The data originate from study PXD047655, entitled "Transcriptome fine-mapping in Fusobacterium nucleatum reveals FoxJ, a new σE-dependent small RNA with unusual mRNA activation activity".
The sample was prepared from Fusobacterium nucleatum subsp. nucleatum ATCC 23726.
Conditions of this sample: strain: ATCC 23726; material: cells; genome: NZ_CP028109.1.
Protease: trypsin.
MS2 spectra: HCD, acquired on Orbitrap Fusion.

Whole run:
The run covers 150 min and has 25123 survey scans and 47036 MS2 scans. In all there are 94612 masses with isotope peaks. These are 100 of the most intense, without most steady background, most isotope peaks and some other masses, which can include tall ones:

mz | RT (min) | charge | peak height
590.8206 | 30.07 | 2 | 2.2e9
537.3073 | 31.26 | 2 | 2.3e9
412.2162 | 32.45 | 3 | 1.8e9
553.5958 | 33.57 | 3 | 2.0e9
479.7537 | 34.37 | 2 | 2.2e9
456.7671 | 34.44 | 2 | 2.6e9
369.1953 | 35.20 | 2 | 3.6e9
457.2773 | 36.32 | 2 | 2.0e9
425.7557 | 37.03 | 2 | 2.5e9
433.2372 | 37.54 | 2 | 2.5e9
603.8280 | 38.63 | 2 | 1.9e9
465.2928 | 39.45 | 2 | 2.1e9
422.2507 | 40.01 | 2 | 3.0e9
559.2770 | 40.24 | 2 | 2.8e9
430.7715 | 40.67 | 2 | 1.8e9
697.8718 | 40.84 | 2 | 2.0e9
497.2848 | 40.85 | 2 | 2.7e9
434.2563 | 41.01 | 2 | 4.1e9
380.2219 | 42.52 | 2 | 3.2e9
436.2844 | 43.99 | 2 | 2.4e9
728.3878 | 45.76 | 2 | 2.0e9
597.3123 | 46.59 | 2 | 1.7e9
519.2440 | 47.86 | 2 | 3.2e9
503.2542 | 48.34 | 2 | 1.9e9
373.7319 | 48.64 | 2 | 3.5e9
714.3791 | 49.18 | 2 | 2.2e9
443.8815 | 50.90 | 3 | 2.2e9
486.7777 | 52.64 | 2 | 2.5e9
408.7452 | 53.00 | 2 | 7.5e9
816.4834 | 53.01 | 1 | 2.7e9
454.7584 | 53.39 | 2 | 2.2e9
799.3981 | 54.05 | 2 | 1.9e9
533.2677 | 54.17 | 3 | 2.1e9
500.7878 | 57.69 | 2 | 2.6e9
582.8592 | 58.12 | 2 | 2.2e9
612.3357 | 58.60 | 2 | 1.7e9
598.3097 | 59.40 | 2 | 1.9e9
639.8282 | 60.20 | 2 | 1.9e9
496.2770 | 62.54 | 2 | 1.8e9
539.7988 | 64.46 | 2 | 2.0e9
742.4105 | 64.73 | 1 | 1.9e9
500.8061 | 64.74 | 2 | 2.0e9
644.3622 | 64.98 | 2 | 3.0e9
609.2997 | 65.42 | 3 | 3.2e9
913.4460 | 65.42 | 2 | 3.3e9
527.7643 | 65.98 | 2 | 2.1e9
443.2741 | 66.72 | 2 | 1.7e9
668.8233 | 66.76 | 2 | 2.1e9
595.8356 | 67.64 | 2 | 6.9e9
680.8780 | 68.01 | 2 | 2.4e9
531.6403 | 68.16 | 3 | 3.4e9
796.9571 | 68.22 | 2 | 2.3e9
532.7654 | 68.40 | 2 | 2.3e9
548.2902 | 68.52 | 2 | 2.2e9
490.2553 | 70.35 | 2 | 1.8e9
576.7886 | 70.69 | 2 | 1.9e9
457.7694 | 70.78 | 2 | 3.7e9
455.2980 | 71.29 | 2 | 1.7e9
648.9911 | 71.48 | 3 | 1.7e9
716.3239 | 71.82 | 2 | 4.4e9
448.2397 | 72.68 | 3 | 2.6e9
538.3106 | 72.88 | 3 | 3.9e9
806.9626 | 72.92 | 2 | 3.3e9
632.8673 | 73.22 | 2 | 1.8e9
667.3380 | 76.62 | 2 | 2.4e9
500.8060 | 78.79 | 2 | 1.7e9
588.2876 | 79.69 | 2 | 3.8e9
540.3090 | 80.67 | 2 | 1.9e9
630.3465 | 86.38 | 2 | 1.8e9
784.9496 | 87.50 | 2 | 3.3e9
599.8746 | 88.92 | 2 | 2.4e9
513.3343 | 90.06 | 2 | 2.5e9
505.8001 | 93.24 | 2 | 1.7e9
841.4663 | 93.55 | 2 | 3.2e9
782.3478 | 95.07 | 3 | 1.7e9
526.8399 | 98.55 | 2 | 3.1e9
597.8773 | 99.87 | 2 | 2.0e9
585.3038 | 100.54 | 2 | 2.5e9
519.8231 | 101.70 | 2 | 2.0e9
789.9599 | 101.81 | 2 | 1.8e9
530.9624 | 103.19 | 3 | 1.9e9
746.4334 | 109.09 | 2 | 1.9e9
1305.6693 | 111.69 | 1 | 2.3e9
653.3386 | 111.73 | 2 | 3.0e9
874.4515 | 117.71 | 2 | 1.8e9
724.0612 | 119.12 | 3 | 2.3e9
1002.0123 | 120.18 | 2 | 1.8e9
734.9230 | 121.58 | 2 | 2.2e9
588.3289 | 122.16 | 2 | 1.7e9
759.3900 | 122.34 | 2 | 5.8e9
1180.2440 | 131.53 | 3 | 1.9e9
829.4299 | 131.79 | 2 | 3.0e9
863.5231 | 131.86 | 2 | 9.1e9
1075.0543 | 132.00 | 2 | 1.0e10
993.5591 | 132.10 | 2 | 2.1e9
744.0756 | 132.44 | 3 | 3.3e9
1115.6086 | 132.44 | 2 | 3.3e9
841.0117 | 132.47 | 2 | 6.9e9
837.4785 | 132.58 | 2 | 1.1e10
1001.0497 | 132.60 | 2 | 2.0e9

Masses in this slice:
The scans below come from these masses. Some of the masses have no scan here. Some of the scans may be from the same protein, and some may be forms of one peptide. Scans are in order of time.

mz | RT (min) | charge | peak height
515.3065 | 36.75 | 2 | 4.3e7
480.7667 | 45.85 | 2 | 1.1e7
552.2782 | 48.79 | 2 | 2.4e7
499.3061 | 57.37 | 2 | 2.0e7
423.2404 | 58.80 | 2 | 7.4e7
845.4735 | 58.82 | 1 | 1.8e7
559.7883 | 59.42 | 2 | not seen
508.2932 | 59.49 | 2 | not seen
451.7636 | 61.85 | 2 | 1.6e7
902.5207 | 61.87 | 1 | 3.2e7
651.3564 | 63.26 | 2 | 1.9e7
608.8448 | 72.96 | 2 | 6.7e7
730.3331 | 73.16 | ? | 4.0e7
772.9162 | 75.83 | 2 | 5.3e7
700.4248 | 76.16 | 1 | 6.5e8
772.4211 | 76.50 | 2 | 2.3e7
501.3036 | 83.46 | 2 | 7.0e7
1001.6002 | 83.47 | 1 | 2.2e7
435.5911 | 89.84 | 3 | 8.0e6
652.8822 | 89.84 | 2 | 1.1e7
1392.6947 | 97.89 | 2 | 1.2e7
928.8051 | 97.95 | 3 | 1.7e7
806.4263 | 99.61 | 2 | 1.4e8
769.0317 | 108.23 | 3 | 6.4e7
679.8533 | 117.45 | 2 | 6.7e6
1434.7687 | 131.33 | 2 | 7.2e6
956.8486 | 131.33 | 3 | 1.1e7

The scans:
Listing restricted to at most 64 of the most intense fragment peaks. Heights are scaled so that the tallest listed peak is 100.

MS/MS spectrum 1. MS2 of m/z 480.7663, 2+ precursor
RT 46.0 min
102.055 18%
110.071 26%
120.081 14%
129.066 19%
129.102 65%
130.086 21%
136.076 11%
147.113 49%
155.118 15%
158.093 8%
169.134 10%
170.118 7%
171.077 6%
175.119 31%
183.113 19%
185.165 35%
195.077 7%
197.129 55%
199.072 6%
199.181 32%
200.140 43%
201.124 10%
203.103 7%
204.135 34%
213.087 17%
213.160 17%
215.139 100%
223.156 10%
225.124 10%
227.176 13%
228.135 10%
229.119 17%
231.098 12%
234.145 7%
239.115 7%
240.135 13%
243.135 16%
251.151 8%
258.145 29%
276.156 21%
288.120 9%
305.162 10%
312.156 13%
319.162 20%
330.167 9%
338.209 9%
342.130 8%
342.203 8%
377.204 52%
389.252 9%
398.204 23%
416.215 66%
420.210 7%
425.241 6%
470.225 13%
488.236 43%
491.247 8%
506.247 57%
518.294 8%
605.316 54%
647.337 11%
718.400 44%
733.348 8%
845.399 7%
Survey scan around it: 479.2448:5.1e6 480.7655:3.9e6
ID: EILVETEK (prob. 0.99)
Interpreted peaks: [(102.055, "a1"), (129.102, "y1-H2O"), (130.086, "y1-NH3"), (147.113, "y1"), (215.139, "a2"), (225.124, "b2-H2O"), (243.135, "b2"), (258.145, "y2-H2O"), (276.156, "y2"), (312.156, "int. VET-H2O"), (330.167, "int. VET"), (338.209, "b3-H2O"), (342.203, "int. LVE"), (377.204, "y3"), (488.236, "y4-H2O"), (506.247, "y4"), (605.316, "y5"), (718.400, "y6")]

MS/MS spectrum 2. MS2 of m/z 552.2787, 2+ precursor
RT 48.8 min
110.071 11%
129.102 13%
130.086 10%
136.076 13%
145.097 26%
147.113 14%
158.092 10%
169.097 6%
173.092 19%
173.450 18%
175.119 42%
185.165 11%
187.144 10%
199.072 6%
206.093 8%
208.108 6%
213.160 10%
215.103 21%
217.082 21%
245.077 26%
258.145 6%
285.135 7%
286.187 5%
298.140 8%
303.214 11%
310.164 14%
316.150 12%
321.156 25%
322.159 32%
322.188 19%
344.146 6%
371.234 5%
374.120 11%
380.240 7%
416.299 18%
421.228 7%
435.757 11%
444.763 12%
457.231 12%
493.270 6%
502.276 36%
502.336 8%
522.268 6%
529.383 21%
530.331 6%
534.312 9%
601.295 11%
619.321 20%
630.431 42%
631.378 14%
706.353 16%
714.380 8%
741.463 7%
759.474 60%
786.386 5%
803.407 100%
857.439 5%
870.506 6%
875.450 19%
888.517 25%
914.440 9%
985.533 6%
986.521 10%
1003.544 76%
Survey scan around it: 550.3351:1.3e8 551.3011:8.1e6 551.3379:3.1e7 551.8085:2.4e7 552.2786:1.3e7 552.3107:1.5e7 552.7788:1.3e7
ID: TAQPSPAEFR (prob. 0.99)
Interpreted peaks: [(145.097, "a2"), (158.092, "y1-NH3"), (173.092, "b2"), (175.119, "y1"), (298.140, "int. PAE"), (310.164, "y5++"), (322.188, "y2"), (457.231, "y8-H2O++"), (522.268, "y4"), (619.321, "y5"), (706.353, "y6"), (786.386, "y7-NH3"), (803.407, "y7"), (914.440, "y8-NH3")]

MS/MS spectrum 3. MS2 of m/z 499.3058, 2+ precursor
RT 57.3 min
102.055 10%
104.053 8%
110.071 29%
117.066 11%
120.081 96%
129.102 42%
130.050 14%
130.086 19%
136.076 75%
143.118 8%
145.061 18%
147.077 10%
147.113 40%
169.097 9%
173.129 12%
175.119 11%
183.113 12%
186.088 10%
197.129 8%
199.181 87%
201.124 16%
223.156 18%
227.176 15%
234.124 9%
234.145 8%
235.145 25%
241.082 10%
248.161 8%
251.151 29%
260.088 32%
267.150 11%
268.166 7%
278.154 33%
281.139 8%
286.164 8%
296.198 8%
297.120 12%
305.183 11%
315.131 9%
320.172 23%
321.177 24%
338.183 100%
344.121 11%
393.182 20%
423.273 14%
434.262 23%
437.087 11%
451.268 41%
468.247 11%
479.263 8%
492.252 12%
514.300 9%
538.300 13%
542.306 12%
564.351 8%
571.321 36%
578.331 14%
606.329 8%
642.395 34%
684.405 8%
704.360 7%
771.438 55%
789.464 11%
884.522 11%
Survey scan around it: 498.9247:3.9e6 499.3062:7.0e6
ID: IISIHISSK (prob. 0.35); IISLHISSK (prob. 0.30); ILSIHISSK (prob. 0.30)
These differ only by I and L, which have the same mass.
Interpreted peaks under the best match: [(110.071, "Imm-H"), (129.102, "y1-H2O"), (130.086, "y1-NH3"), (147.113, "y1"), (199.181, "a2"), (227.176, "b2"), (234.145, "y2"), (286.164, "y5++"), (296.198, "b3-H2O"), (320.172, "int. SIH-H2O"), (321.177, "y3"), (338.183, "int. SIH"), (434.262, "y4"), (451.268, "int. ISIH"), (564.351, "b5"), (571.321, "y5"), (684.405, "y6"), (771.438, "y7"), (884.522, "y8")]

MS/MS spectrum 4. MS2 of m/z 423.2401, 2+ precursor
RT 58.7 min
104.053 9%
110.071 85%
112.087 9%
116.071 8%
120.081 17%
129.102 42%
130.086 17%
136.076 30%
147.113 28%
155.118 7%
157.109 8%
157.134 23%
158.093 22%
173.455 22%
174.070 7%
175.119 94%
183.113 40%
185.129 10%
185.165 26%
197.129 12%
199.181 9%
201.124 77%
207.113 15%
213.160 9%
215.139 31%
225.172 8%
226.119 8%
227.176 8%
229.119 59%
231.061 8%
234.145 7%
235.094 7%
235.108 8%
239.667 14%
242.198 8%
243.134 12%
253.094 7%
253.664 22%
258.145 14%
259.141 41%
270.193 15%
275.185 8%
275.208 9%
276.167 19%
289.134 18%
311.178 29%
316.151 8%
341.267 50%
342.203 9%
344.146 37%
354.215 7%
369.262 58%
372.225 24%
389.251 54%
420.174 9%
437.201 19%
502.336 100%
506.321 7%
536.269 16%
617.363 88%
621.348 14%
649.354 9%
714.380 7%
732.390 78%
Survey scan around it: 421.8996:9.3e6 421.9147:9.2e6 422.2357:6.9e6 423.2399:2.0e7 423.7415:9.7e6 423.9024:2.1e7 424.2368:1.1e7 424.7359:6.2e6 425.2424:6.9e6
ID: LDDILTR (prob. 0.99)
Interpreted peaks: [(112.087, "Imm-R-NH3"), (157.109, "y1-H2O"), (158.093, "y1-NH3"), (175.119, "y1"), (197.129, "int. LT-H2O"), (199.181, "int. IL-CO"), (201.124, "a2"), (215.139, "int. LT"), (227.176, "int. IL"), (229.119, "b2"), (231.061, "int. DD"), (259.141, "y2-NH3"), (276.167, "y2"), (316.151, "a3"), (342.203, "int. DIL"), (344.146, "b3"), (372.225, "y3-NH3"), (389.251, "y3"), (502.336, "y4"), (617.363, "y5"), (714.380, "y6-H2O"), (732.390, "y6")]
Probably mixed in: RLVHDLVMMR (3+), giving b2 270.193, b3 369.262, y3 437.201, b4 506.321, y4 536.269, b5 621.348, y5 649.354

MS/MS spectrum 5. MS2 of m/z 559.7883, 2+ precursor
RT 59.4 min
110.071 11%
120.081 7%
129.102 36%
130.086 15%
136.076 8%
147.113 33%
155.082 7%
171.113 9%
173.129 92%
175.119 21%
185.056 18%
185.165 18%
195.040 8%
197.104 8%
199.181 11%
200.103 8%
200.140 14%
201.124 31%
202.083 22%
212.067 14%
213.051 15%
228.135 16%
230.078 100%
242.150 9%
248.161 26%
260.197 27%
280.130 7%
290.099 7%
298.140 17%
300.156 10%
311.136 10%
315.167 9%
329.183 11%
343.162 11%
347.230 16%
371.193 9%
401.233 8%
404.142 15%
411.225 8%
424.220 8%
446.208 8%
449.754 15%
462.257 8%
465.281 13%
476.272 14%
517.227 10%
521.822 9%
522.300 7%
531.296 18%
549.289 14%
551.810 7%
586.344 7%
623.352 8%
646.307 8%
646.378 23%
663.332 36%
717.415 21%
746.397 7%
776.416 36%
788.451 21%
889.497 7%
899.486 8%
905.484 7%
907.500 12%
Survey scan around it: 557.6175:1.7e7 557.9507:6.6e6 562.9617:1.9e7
ID: DNIINSSDLK (prob. 0.99)
Interpreted peaks: [(129.102, "y1-H2O"), (130.086, "y1-NH3"), (147.113, "y1"), (202.083, "a2"), (212.067, "b2-H2O"), (213.051, "b2-NH3"), (230.078, "b2"), (260.197, "y2"), (290.099, "int. SSD"), (315.167, "a3"), (343.162, "b3"), (404.142, "int. NSSD"), (462.257, "y4"), (549.289, "y5"), (646.307, "y6-NH3"), (663.332, "y6"), (776.416, "y7"), (889.497, "y8")]

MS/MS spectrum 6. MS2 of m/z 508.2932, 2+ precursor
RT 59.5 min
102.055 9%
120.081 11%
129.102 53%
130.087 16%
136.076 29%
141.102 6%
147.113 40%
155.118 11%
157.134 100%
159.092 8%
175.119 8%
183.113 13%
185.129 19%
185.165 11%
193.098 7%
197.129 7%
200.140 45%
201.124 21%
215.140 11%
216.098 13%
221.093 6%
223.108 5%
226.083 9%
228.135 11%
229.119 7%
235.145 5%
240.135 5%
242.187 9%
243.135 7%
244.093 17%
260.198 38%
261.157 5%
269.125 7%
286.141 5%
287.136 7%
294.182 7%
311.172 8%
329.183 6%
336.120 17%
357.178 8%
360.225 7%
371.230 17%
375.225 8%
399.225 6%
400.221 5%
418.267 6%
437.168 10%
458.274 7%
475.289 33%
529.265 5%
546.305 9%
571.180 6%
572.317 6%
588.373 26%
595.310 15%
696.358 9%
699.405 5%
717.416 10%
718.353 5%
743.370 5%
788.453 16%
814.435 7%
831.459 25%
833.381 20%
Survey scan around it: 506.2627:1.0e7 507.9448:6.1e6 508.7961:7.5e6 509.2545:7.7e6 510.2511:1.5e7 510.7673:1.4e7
ID: ALNELGGTLK (prob. 0.99)
Interpreted peaks: [(102.055, "Imm-E"), (129.102, "y1-H2O"), (130.087, "y1-NH3"), (147.113, "y1"), (157.134, "a2"), (185.129, "b2"), (216.098, "int. GGT"), (228.135, "int. LGG"), (260.198, "y2"), (329.183, "int. LGGT"), (357.178, "int. LNE"), (418.267, "y4"), (475.289, "y5"), (588.373, "y6"), (699.405, "y7-H2O"), (717.416, "y7"), (814.435, "y8-NH3"), (831.459, "y8")]
Probably mixed in: IKEIVNETGYDIK (3+), giving b2 242.187, b3 371.230, y3 375.225, y5 595.310, y6 696.358

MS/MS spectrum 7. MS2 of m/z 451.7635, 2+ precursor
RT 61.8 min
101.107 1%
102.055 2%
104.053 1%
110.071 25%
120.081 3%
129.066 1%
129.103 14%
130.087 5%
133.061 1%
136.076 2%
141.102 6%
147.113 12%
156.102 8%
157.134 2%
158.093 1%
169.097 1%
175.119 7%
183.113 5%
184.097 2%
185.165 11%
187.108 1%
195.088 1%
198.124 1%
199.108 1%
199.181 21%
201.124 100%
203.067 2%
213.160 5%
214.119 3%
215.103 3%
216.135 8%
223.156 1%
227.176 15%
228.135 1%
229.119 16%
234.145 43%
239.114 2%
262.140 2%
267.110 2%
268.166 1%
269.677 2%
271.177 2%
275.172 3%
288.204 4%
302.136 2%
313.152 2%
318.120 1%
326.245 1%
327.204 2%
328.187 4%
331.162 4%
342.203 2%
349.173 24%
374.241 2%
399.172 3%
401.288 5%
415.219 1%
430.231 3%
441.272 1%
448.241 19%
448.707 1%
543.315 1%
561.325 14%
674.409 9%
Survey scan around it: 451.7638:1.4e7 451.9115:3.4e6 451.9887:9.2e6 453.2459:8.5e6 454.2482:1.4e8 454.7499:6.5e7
ID: DIIIVDSK (prob. 0.99)
Interpreted peaks: [(101.107, "Imm-K"), (129.103, "y1-H2O"), (130.087, "y1-NH3"), (147.113, "y1"), (185.165, "int. IV-CO"), (187.108, "int. VD-CO"), (199.181, "int. II-CO"), (201.124, "a2"), (203.067, "int. DS"), (213.160, "int. IV"), (215.103, "int. VD"), (216.135, "y2-H2O"), (227.176, "int. II"), (229.119, "b2"), (234.145, "y2"), (302.136, "int. VDS"), (326.245, "int. IIV"), (328.187, "int. IVD"), (331.162, "y3-H2O"), (342.203, "b3"), (349.173, "y3"), (415.219, "int. IVDS"), (430.231, "y4-H2O"), (441.272, "int. IIVD"), (448.241, "y4"), (543.315, "y5-H2O"), (561.325, "y5"), (674.409, "y6")]

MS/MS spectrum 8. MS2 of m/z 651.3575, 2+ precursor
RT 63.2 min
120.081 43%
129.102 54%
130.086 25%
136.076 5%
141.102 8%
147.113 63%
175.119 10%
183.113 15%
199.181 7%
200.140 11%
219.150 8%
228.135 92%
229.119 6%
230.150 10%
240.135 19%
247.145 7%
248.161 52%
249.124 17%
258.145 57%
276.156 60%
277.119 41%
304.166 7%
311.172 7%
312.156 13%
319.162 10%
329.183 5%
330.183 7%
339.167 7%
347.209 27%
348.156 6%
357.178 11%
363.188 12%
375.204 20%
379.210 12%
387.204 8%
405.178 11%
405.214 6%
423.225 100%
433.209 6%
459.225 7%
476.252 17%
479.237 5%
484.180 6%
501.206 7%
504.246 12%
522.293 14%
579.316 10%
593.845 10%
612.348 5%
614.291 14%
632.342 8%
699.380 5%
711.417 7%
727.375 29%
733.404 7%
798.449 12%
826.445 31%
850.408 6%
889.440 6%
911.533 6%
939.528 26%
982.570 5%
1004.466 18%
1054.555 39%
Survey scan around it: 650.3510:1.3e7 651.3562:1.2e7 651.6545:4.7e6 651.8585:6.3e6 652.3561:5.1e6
ID: DNRDIIVIDTK (prob. 0.99)
Interpreted peaks: [(129.102, "y1-H2O"), (130.086, "y1-NH3"), (147.113, "y1"), (230.150, "y2-H2O"), (248.161, "y2"), (363.188, "y3"), (405.214, "b7-NH3++"), (484.180, "b4-NH3"), (501.206, "b4"), (593.845, "y10++"), (614.291, "b5"), (699.380, "a6"), (727.375, "b6"), (798.449, "a7"), (826.445, "b7"), (911.533, "a8"), (939.528, "b8"), (1054.555, "b9")]

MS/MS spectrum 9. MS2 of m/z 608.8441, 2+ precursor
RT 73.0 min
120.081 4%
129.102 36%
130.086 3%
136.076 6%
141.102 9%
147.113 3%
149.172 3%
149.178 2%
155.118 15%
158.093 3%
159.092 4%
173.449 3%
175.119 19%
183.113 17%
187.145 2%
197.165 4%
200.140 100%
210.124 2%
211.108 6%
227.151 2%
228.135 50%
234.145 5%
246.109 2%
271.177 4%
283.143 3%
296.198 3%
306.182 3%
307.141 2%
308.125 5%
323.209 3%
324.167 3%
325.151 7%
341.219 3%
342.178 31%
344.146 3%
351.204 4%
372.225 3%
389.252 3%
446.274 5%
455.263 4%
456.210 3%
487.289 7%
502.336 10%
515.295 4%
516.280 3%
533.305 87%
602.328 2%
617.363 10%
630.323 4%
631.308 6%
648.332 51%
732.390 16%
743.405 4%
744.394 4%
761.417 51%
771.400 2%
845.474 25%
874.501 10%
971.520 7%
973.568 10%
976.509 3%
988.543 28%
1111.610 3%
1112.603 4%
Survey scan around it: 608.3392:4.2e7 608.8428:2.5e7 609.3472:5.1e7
Against scan 4, the neutral mass is about 371.21 Da heavier. The peaks in common include scan 4's y1, y3, y4, y5 and y6.
ID: SGVKLDDILTR (prob. 0.90)
Interpreted peaks: [(158.093, "y1-NH3"), (175.119, "y1"), (372.225, "b4"), (389.252, "y3"), (487.289, "y8++"), (502.336, "y4"), (617.363, "y5"), (732.390, "y6"), (845.474, "y7"), (973.568, "y8")]

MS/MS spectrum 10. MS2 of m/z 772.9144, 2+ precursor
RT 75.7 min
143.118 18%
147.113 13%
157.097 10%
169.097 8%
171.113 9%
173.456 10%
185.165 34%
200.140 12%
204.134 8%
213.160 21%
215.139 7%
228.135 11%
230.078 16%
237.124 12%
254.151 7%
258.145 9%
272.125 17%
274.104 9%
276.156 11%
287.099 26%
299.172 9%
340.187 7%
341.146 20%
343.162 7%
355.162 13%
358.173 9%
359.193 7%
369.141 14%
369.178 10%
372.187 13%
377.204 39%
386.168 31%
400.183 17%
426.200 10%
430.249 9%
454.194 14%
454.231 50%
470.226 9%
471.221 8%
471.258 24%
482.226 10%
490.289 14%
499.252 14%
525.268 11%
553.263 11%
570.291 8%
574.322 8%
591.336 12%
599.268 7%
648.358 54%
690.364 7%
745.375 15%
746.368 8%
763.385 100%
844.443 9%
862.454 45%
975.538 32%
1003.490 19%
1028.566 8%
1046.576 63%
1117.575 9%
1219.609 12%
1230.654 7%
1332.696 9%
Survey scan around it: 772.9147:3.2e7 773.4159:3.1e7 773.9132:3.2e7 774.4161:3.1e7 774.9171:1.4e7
ID: VGDNIALVN(deam)GTLTEK (prob. 0.99)
Interpreted peaks: [(147.113, "y1"), (157.097, "b2"), (185.165, "int. LV-CO"), (200.140, "int. NI-CO"), (213.160, "int. LV"), (215.139, "int. TL"), (228.135, "int. NI"), (230.078, "int. DN"), (258.145, "y2-H2O"), (272.125, "b3"), (274.104, "int. N(deam)GT"), (276.156, "y2"), (287.099, "int. GDN"), (299.172, "int. NIA"), (343.162, "int. DNI"), (358.173, "a4"), (359.193, "y3-H2O"), (369.141, "b4-NH3"), (377.204, "y3"), (386.168, "b4"), (400.183, "int. GDNI"), (471.258, "a5"), (482.226, "b5-NH3"), (490.289, "y4"), (499.252, "b5"), (553.263, "b6-NH3"), (570.291, "b6"), (591.336, "y5"), (648.358, "y6"), (745.375, "y7-H2O"), (763.385, "y7"), (844.443, "y8-H2O"), (862.454, "y8"), (975.538, "y9"), (1028.566, "y10-H2O"), (1046.576, "y10")]

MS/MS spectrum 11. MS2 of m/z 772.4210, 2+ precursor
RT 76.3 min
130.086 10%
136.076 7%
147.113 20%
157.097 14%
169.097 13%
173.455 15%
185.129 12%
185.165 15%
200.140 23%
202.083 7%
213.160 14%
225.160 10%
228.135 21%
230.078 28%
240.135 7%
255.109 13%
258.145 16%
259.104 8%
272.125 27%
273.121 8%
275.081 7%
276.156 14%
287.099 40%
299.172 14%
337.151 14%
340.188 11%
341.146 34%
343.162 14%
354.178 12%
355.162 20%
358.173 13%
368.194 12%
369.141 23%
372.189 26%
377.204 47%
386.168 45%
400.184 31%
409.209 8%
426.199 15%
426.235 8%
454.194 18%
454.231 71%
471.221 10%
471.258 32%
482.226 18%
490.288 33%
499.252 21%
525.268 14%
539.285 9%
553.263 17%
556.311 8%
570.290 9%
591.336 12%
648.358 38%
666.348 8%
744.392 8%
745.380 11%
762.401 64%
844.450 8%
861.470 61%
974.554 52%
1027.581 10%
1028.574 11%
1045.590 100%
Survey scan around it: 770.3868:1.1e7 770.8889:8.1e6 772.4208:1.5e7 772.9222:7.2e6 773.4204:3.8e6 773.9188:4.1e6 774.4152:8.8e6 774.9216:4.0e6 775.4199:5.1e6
Compared with scan 10, the neutral mass is about 0.99 Da lighter. The peaks in common include that scan's b5, b6, y1, y2, y3, y4, y5 and y6. Shifted by that mass: that scan's y7 to 762.401, y8 to 861.470, y9 to 974.554, y10 to 1045.590.
ID: VGDNIALVNGTLTEK (prob. 0.99)
Interpreted peaks: [(130.086, "y1-NH3"), (147.113, "y1"), (157.097, "b2"), (185.129, "int. IA"), (185.165, "int. LV-CO"), (200.140, "int. NI-CO"), (202.083, "int. DN-CO"), (213.160, "int. LV"), (228.135, "int. NI"), (230.078, "int. DN"), (255.109, "int. NGT-H2O"), (258.145, "y2-H2O"), (272.125, "b3"), (273.121, "int. NGT"), (276.156, "y2"), (287.099, "int. GDN"), (299.172, "int. NIA"), (343.162, "int. DNI"), (358.173, "a4"), (369.141, "b4-NH3"), (372.189, "int. VNGT"), (377.204, "y3"), (386.168, "b4"), (400.184, "int. GDNI"), (471.258, "a5"), (482.226, "b5-NH3"), (490.288, "y4"), (499.252, "b5"), (553.263, "b6-NH3"), (570.290, "b6"), (591.336, "y5"), (648.358, "y6"), (666.348, "b7-NH3"), (744.392, "y7-H2O"), (745.380, "y7-NH3"), (762.401, "y7"), (844.450, "y8-NH3"), (861.470, "y8"), (974.554, "y9"), (1027.581, "y10-H2O"), (1028.574, "y10-NH3"), (1045.590, "y10")]

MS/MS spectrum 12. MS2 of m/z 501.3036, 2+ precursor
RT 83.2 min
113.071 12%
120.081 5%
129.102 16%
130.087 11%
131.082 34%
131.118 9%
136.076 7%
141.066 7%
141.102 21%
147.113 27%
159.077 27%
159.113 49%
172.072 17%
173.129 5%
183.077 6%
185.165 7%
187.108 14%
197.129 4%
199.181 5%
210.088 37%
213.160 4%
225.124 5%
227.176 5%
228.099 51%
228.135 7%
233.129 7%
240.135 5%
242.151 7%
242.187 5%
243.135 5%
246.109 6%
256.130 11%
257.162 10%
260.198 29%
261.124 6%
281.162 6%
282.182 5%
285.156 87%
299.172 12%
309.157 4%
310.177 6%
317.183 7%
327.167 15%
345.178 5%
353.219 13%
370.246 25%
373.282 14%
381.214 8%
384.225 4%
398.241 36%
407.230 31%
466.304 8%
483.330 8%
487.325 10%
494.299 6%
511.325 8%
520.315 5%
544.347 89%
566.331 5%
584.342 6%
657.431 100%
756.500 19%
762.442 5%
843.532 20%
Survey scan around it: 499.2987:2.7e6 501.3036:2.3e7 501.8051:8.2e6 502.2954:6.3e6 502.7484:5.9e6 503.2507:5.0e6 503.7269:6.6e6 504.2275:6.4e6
ID: ASSVIGNLLK (prob. 0.99)
Interpreted peaks: [(129.102, "y1-H2O"), (130.087, "y1-NH3"), (131.082, "a2"), (141.066, "b2-H2O"), (147.113, "y1"), (159.077, "b2"), (159.113, "int. SV-CO"), (172.072, "int. GN"), (185.165, "int. VI-CO"), (187.108, "int. SV"), (199.181, "int. LL-CO"), (213.160, "int. VI"), (227.176, "int. LL"), (228.099, "b3-H2O"), (228.135, "int. NL"), (242.187, "y2-H2O"), (246.109, "b3"), (260.198, "y2"), (285.156, "int. IGN"), (317.183, "a4"), (327.167, "b4-H2O"), (345.178, "b4"), (373.282, "y3"), (384.225, "int. VIGN"), (398.241, "int. IGNL"), (487.325, "y4"), (544.347, "y5"), (657.431, "y6"), (756.500, "y7"), (843.532, "y8")]

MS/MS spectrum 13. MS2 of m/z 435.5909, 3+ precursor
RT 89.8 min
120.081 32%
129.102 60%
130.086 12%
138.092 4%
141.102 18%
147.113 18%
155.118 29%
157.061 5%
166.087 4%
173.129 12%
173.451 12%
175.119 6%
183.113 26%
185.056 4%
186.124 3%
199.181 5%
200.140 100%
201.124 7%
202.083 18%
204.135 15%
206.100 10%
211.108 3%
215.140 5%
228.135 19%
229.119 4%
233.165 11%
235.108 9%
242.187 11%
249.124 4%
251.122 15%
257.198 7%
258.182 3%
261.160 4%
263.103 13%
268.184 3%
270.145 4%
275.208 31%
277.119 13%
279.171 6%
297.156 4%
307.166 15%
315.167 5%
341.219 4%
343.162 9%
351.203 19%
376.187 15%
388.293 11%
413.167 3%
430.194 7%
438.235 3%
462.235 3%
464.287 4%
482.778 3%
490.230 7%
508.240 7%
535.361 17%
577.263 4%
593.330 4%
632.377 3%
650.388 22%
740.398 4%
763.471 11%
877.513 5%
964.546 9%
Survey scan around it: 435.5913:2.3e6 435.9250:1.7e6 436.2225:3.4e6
ID: NILSNIDFIKK (prob. 0.99)
Interpreted peaks: [(120.081, "Imm-F"), (129.102, "y1-H2O"), (130.086, "y1-NH3"), (147.113, "y1"), (200.140, "a2"), (211.108, "b2-NH3"), (228.135, "b2"), (257.198, "y2-H2O"), (258.182, "y2-NH3"), (268.184, "y4++"), (275.208, "y2"), (297.156, "int. LSN-H2O"), (315.167, "int. LSN"), (341.219, "b3"), (343.162, "int. NID"), (376.187, "int. IDF"), (388.293, "y3"), (430.194, "int. SNID"), (482.778, "y8++"), (490.230, "int. NIDF"), (535.361, "y4"), (632.377, "y5-H2O"), (650.388, "y5"), (763.471, "y6"), (877.513, "y7"), (964.546, "y8")]

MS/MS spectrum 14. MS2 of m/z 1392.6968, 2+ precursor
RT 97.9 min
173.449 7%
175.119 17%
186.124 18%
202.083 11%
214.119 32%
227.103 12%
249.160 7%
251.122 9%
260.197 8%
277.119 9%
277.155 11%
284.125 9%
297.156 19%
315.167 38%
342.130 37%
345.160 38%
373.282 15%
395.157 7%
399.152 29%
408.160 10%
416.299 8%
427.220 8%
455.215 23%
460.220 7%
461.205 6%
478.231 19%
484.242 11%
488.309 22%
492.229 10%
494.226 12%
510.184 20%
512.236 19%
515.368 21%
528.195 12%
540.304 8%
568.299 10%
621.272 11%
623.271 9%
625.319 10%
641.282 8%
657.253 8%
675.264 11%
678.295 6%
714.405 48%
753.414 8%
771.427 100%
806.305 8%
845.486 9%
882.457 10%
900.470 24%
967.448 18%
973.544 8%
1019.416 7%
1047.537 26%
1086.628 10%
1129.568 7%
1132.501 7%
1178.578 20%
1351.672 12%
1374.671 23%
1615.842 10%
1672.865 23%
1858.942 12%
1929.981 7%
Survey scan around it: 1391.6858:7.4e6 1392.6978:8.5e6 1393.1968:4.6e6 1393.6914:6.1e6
ID: NSIYLYTAWGGTNQELQNTDVLKR (prob. 0.99)
Interpreted peaks: [(175.119, "y1"), (202.083, "b2"), (297.156, "b3-H2O"), (315.167, "b3"), (416.299, "y3"), (460.220, "b4-H2O"), (461.205, "b4-NH3"), (478.231, "b4"), (515.368, "y4"), (845.486, "y7"), (973.544, "y8"), (1086.628, "y9"), (1615.842, "y14"), (1672.865, "y15"), (1858.942, "y16"), (1929.981, "y17")]

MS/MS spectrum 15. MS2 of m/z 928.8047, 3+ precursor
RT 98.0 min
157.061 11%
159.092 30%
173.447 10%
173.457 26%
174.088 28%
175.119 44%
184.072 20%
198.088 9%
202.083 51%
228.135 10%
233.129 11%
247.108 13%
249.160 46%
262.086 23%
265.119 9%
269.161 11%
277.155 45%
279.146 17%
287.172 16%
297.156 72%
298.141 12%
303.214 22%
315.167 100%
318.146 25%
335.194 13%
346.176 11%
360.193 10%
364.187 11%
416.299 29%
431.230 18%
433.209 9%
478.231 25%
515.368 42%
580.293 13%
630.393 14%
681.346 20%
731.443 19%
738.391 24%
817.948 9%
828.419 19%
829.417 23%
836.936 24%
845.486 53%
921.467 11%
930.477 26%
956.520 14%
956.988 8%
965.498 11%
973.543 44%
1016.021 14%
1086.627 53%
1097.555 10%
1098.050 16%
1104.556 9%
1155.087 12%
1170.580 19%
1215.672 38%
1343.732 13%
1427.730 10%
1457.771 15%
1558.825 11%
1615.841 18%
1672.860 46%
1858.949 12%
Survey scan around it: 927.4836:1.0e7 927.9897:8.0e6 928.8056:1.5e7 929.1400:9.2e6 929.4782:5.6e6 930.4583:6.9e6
The same neutral mass as scan 14, in a different charge state and at about the same time. The peaks in common include scan 14's y3, y4, y7, y8, y9, y14, y15 and y16.
ID: NSIYLYTAWGGTNQELQNTDVLKR (prob. 0.99)
Interpreted peaks: [(159.092, "Imm-W"), (174.088, "a2"), (175.119, "y1"), (184.072, "b2-H2O"), (202.083, "b2"), (247.108, "int. YT-H2O"), (249.160, "int. IY-CO"), (265.119, "int. YT"), (277.155, "int. IY"), (287.172, "a3"), (297.156, "b3-H2O"), (298.141, "b3-NH3"), (303.214, "y2"), (315.167, "b3"), (346.176, "int. SIY-H2O"), (364.187, "int. SIY"), (416.299, "y3"), (478.231, "b4"), (515.368, "y4"), (630.393, "y5"), (731.443, "y6"), (828.419, "y15-NH3++"), (836.936, "y15++"), (845.486, "y7"), (921.467, "y16-NH3++"), (956.520, "y8-NH3"), (956.988, "y17-NH3++"), (965.498, "y17++"), (973.543, "y8"), (1016.021, "y18++"), (1086.627, "y9"), (1097.555, "y19++"), (1098.050, "y19++ 13C"), (1215.672, "y10"), (1343.732, "y11"), (1457.771, "y12"), (1558.825, "y13"), (1615.841, "y14"), (1672.860, "y15"), (1858.949, "y16")]

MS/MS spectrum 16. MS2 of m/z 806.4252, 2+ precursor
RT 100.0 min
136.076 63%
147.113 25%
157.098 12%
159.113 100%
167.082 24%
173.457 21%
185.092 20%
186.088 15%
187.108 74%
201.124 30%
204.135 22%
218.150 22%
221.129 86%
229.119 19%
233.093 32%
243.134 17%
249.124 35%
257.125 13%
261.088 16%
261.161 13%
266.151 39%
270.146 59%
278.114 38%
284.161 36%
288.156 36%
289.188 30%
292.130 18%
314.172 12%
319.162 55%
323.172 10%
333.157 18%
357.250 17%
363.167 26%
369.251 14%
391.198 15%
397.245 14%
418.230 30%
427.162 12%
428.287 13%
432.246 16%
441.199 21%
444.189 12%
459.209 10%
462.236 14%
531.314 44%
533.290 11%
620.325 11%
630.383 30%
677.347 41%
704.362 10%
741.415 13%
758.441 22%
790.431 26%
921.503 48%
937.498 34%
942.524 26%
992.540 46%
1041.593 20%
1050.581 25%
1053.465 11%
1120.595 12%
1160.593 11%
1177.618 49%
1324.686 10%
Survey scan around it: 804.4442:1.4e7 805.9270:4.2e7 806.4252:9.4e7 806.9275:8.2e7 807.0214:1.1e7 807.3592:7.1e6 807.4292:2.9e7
ID: SVTFGQAYQVLEAAK (prob. 0.99)
Interpreted peaks: [(136.076, "Imm-Y"), (147.113, "y1"), (159.113, "a2"), (186.088, "int. GQ"), (187.108, "b2"), (201.124, "y2-NH3"), (218.150, "y2"), (221.129, "int. TF-CO"), (243.134, "int. LE"), (249.124, "int. TF"), (257.125, "int. GQA"), (270.146, "b3-H2O"), (288.156, "b3"), (289.188, "y3"), (292.130, "int. YQ"), (314.172, "int. LEA"), (333.157, "int. FGQ"), (363.167, "int. QAY"), (391.198, "int. YQV"), (418.230, "y4"), (462.236, "int. AYQV"), (531.314, "y5"), (630.383, "y6"), (704.362, "y13-H2O++"), (741.415, "y7-NH3"), (758.441, "y7"), (921.503, "y8"), (992.540, "y9"), (1120.595, "y10"), (1160.593, "y11-NH3"), (1177.618, "y11"), (1324.686, "y12")]

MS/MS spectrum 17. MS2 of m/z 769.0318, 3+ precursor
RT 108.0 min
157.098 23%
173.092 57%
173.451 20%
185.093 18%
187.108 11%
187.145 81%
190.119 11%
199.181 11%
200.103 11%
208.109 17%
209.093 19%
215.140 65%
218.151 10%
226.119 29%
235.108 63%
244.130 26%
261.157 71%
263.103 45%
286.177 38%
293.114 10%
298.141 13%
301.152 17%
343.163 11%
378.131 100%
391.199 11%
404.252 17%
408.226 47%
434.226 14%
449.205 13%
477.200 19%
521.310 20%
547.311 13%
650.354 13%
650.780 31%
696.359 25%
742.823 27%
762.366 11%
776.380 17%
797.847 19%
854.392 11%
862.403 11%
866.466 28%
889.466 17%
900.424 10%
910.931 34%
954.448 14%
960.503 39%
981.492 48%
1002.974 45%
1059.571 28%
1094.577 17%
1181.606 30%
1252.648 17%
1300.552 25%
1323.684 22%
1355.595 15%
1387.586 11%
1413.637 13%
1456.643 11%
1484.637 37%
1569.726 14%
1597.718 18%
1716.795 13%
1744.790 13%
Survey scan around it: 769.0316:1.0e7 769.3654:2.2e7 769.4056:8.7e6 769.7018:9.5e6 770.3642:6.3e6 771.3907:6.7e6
ID: TAQPSPAEFRDYYEELFNK (prob. 0.99)
Interpreted peaks: [(173.092, "b2"), (244.130, "y2-NH3"), (261.157, "y2"), (298.141, "int. PAE"), (301.152, "b3"), (391.199, "y3-NH3"), (408.226, "y3"), (521.310, "y4"), (650.354, "y5"), (762.366, "y11++"), (862.403, "y13++"), (910.931, "y14++"), (954.448, "y15++"), (1002.974, "y16++")]
Probably mixed in: DFDVVAINDLTDAK (2+), giving y2 218.151, b2 263.103, b3 378.131, y4 434.226, b4 477.200, y5 547.311, y7 776.380, y8 889.466, y9 960.503, y10 1059.571

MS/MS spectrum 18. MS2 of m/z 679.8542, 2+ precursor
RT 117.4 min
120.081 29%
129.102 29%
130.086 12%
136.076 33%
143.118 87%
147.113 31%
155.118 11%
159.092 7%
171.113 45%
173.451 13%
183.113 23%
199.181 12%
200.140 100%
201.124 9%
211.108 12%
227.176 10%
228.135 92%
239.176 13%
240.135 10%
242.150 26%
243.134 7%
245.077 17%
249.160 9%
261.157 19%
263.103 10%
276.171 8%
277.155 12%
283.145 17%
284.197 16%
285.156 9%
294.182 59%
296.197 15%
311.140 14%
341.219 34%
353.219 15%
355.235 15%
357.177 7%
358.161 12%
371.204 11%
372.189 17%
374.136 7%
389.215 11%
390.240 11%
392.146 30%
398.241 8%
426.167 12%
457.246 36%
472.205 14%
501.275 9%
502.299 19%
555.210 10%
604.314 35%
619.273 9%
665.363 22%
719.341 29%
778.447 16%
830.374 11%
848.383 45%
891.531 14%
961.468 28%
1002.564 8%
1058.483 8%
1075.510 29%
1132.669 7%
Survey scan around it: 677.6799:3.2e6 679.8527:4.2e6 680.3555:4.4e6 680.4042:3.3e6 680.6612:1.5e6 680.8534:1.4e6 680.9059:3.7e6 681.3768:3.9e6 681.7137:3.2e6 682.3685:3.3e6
ID: GLLNIEDFYFK (prob. 0.99)
Interpreted peaks: [(120.081, "Imm-F"), (129.102, "y1-H2O"), (130.086, "y1-NH3"), (136.076, "Imm-Y"), (143.118, "a2"), (147.113, "y1"), (171.113, "b2"), (199.181, "int. LL-CO"), (200.140, "int. LN-CO"), (227.176, "int. LL"), (228.135, "int. LN"), (243.134, "int. IE"), (245.077, "int. ED"), (263.103, "int. DF"), (276.171, "y2-H2O"), (277.155, "y2-NH3"), (283.145, "int. FY-CO"), (284.197, "b3"), (294.182, "y2"), (311.140, "int. FY"), (341.219, "int. LLN"), (357.177, "int. NIE"), (358.161, "int. IED"), (374.136, "int. EDF-H2O"), (392.146, "int. EDF"), (398.241, "b4"), (426.167, "int. DFY"), (457.246, "y3"), (472.205, "int. NIED"), (555.210, "int. EDFY"), (604.314, "y4"), (719.341, "y5"), (830.374, "y6-H2O"), (848.383, "y6"), (961.468, "y7"), (1058.483, "y8-NH3"), (1075.510, "y8")]

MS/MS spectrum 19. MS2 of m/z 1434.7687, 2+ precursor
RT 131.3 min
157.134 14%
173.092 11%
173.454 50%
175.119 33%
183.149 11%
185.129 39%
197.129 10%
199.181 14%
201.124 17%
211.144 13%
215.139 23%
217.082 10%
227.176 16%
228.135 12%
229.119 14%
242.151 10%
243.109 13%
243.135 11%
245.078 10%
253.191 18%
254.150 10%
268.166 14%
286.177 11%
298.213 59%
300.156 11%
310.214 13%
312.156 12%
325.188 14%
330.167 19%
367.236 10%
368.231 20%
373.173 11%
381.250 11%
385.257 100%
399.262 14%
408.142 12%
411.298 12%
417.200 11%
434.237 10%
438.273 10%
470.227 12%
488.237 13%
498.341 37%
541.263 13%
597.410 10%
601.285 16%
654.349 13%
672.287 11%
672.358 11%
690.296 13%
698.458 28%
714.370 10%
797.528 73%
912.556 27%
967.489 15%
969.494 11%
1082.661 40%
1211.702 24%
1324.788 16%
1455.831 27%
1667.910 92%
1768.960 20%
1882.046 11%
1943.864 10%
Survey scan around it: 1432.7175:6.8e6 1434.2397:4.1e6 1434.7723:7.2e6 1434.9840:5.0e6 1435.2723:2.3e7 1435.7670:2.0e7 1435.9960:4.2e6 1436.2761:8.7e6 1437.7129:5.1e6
ID: IAILTDSASDLTPDMIEGLDVTVIPIR (prob. 0.50); IAILTDSASDITPDMIEGLDVTVIPIR (prob. 0.50)
These differ only by I and L, which have the same mass.
Interpreted peaks under the best match: [(157.134, "a2"), (175.119, "y1"), (183.149, "int. IP-CO"), (185.129, "b2"), (197.129, "int. LT-H2O"), (199.181, "int. IL-CO"), (201.124, "int. VT"), (211.144, "int. IP"), (215.139, "int. LT"), (217.082, "int. TD"), (227.176, "int. IL"), (229.119, "int. DL"), (243.135, "int. IE"), (298.213, "b3"), (300.156, "int. IEG"), (310.214, "int. VIP"), (312.156, "int. LTD-H2O"), (330.167, "int. LTD"), (368.231, "y3-NH3"), (385.257, "y3"), (399.262, "int. AILT"), (411.298, "b4"), (417.200, "int. LTDS"), (498.341, "y4"), (597.410, "y5"), (698.458, "y6"), (797.528, "y7"), (912.556, "y8"), (969.494, "b10-H2O"), (1082.661, "y10"), (1211.702, "y11"), (1324.788, "y12"), (1455.831, "y13"), (1667.910, "y15"), (1768.960, "y16"), (1882.046, "y17")]
Probably mixed in: VGDTVEVLITGLSEEEDDQEYITASR (2+), giving b4 373.173, y4 434.237, b6 601.285, y8 967.489

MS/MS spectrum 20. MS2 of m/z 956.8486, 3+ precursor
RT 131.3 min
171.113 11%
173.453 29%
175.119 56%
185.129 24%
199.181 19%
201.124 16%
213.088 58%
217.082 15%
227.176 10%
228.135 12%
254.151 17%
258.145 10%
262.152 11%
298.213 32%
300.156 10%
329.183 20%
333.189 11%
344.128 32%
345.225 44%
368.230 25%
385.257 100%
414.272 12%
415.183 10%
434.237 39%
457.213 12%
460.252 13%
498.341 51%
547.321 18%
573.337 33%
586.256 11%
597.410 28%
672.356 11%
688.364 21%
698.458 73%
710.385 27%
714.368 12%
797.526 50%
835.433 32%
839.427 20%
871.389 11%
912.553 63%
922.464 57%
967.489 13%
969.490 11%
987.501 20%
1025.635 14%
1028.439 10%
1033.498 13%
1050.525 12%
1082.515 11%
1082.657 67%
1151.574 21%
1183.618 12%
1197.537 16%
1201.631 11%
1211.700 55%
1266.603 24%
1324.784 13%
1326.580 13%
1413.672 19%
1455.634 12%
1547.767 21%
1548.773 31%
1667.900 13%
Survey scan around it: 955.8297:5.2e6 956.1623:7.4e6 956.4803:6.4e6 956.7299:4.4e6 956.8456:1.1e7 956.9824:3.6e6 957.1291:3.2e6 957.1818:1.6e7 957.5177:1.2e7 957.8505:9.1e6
ID: IAILTDSASDLTPDMIEGLDVTVIPIR (prob. 0.50); IAILTDSASDITPDMIEGLDVTVIPIR (prob. 0.50)
These differ only by I and L, which have the same mass.
Interpreted peaks under the best match: [(171.113, "int. GL"), (175.119, "y1"), (185.129, "b2"), (199.181, "int. IL-CO"), (201.124, "int. VT"), (213.088, "int. PD"), (217.082, "int. TD"), (227.176, "int. IL"), (298.213, "b3"), (300.156, "int. IEG"), (344.128, "int. PDM"), (368.230, "y3-NH3"), (385.257, "y3"), (415.183, "int. EGLD"), (457.213, "int. PDMI"), (498.341, "y4"), (586.256, "int. PDMIE"), (597.410, "y5"), (698.458, "y6"), (797.526, "y7"), (912.553, "y8"), (969.490, "b10-H2O"), (987.501, "b10"), (1025.635, "y9"), (1082.657, "y10"), (1183.618, "b12-H2O"), (1201.631, "b12"), (1211.700, "y11"), (1324.784, "y12"), (1667.900, "y15")]
Probably mixed in: VGDTVEVLITGLSEEEDDQEYITASR (3+), giving y2 262.152, y3 333.189, y4 434.237, y5 547.321, y6 710.385, y7 839.427, y8 967.489, y9 1082.515, y10 1197.537, y11 1326.580, y12 1455.634

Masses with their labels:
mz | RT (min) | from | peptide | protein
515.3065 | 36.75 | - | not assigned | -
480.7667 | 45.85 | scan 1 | EILVETEK | Tetratricopeptide repeat protein (D5RDM7)
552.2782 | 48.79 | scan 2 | TAQPSPAEFR | degV
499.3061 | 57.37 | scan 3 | IISIHISSK (I or L uncertain) | degV
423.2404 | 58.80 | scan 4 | LDDILTR | degV
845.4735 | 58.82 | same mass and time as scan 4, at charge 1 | LDDILTR | degV
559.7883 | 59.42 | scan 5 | DNIINSSDLK | Tetratricopeptide repeat protein (D5RDM7)
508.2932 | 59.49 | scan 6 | ALNELGGTLK | Tetratricopeptide repeat protein (D5RDM7)
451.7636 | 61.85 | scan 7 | DIIIVDSK | degV
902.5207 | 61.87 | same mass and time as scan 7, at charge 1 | DIIIVDSK | degV
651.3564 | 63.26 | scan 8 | DNRDIIVIDTK | degV
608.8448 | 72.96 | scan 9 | SGVKLDDILTR | degV
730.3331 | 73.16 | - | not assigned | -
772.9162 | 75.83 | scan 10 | VGDNIALVN(deam)GTLTEK | degV
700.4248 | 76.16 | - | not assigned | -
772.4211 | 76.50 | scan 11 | VGDNIALVNGTLTEK | degV
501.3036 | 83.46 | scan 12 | ASSVIGNLLK | degV
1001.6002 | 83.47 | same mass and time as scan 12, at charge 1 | ASSVIGNLLK | degV
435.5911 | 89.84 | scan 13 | NILSNIDFIKK | Tetratricopeptide repeat protein (D5RDM7)
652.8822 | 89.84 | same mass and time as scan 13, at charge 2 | NILSNIDFIKK | Tetratricopeptide repeat protein (D5RDM7)
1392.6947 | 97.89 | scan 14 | NSIYLYTAWGGTNQELQNTDVLKR | degV
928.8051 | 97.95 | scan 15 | NSIYLYTAWGGTNQELQNTDVLKR | degV
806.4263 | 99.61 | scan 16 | SVTFGQAYQVLEAAK | degV
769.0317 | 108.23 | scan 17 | TAQPSPAEFRDYYEELFNK | degV
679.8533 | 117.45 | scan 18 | GLLNIEDFYFK | Tetratricopeptide repeat protein (D5RDM7)
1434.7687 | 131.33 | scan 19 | IAILTDSASDLTPDMIEGLDVTVIPIR (I or L uncertain) | degV
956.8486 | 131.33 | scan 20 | IAILTDSASDLTPDMIEGLDVTVIPIR (I or L uncertain) | degV

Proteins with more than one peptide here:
- Scans 1, 5, 6, 13 and 18: 5 peptides of Tetratricopeptide repeat protein (HMPREF0397_1312, D5RDM7). These scans cover residues 28-35, 47-56, 257-267, 284-293 and 396-406 of its 599 residues.
- Scans 2, 3, 4, 7, 8, 9, 10, 11, 12, 14, 15, 16, 17, 19 and 20: 12 peptides of DAK2 domain fusion protein YloV (degV, D5REZ9). These scans cover residues 420-430, 477-491, 564-590, 622-640, 645-653, 673-695, 699-709, 738-747 and 785-808 of its 845 residues.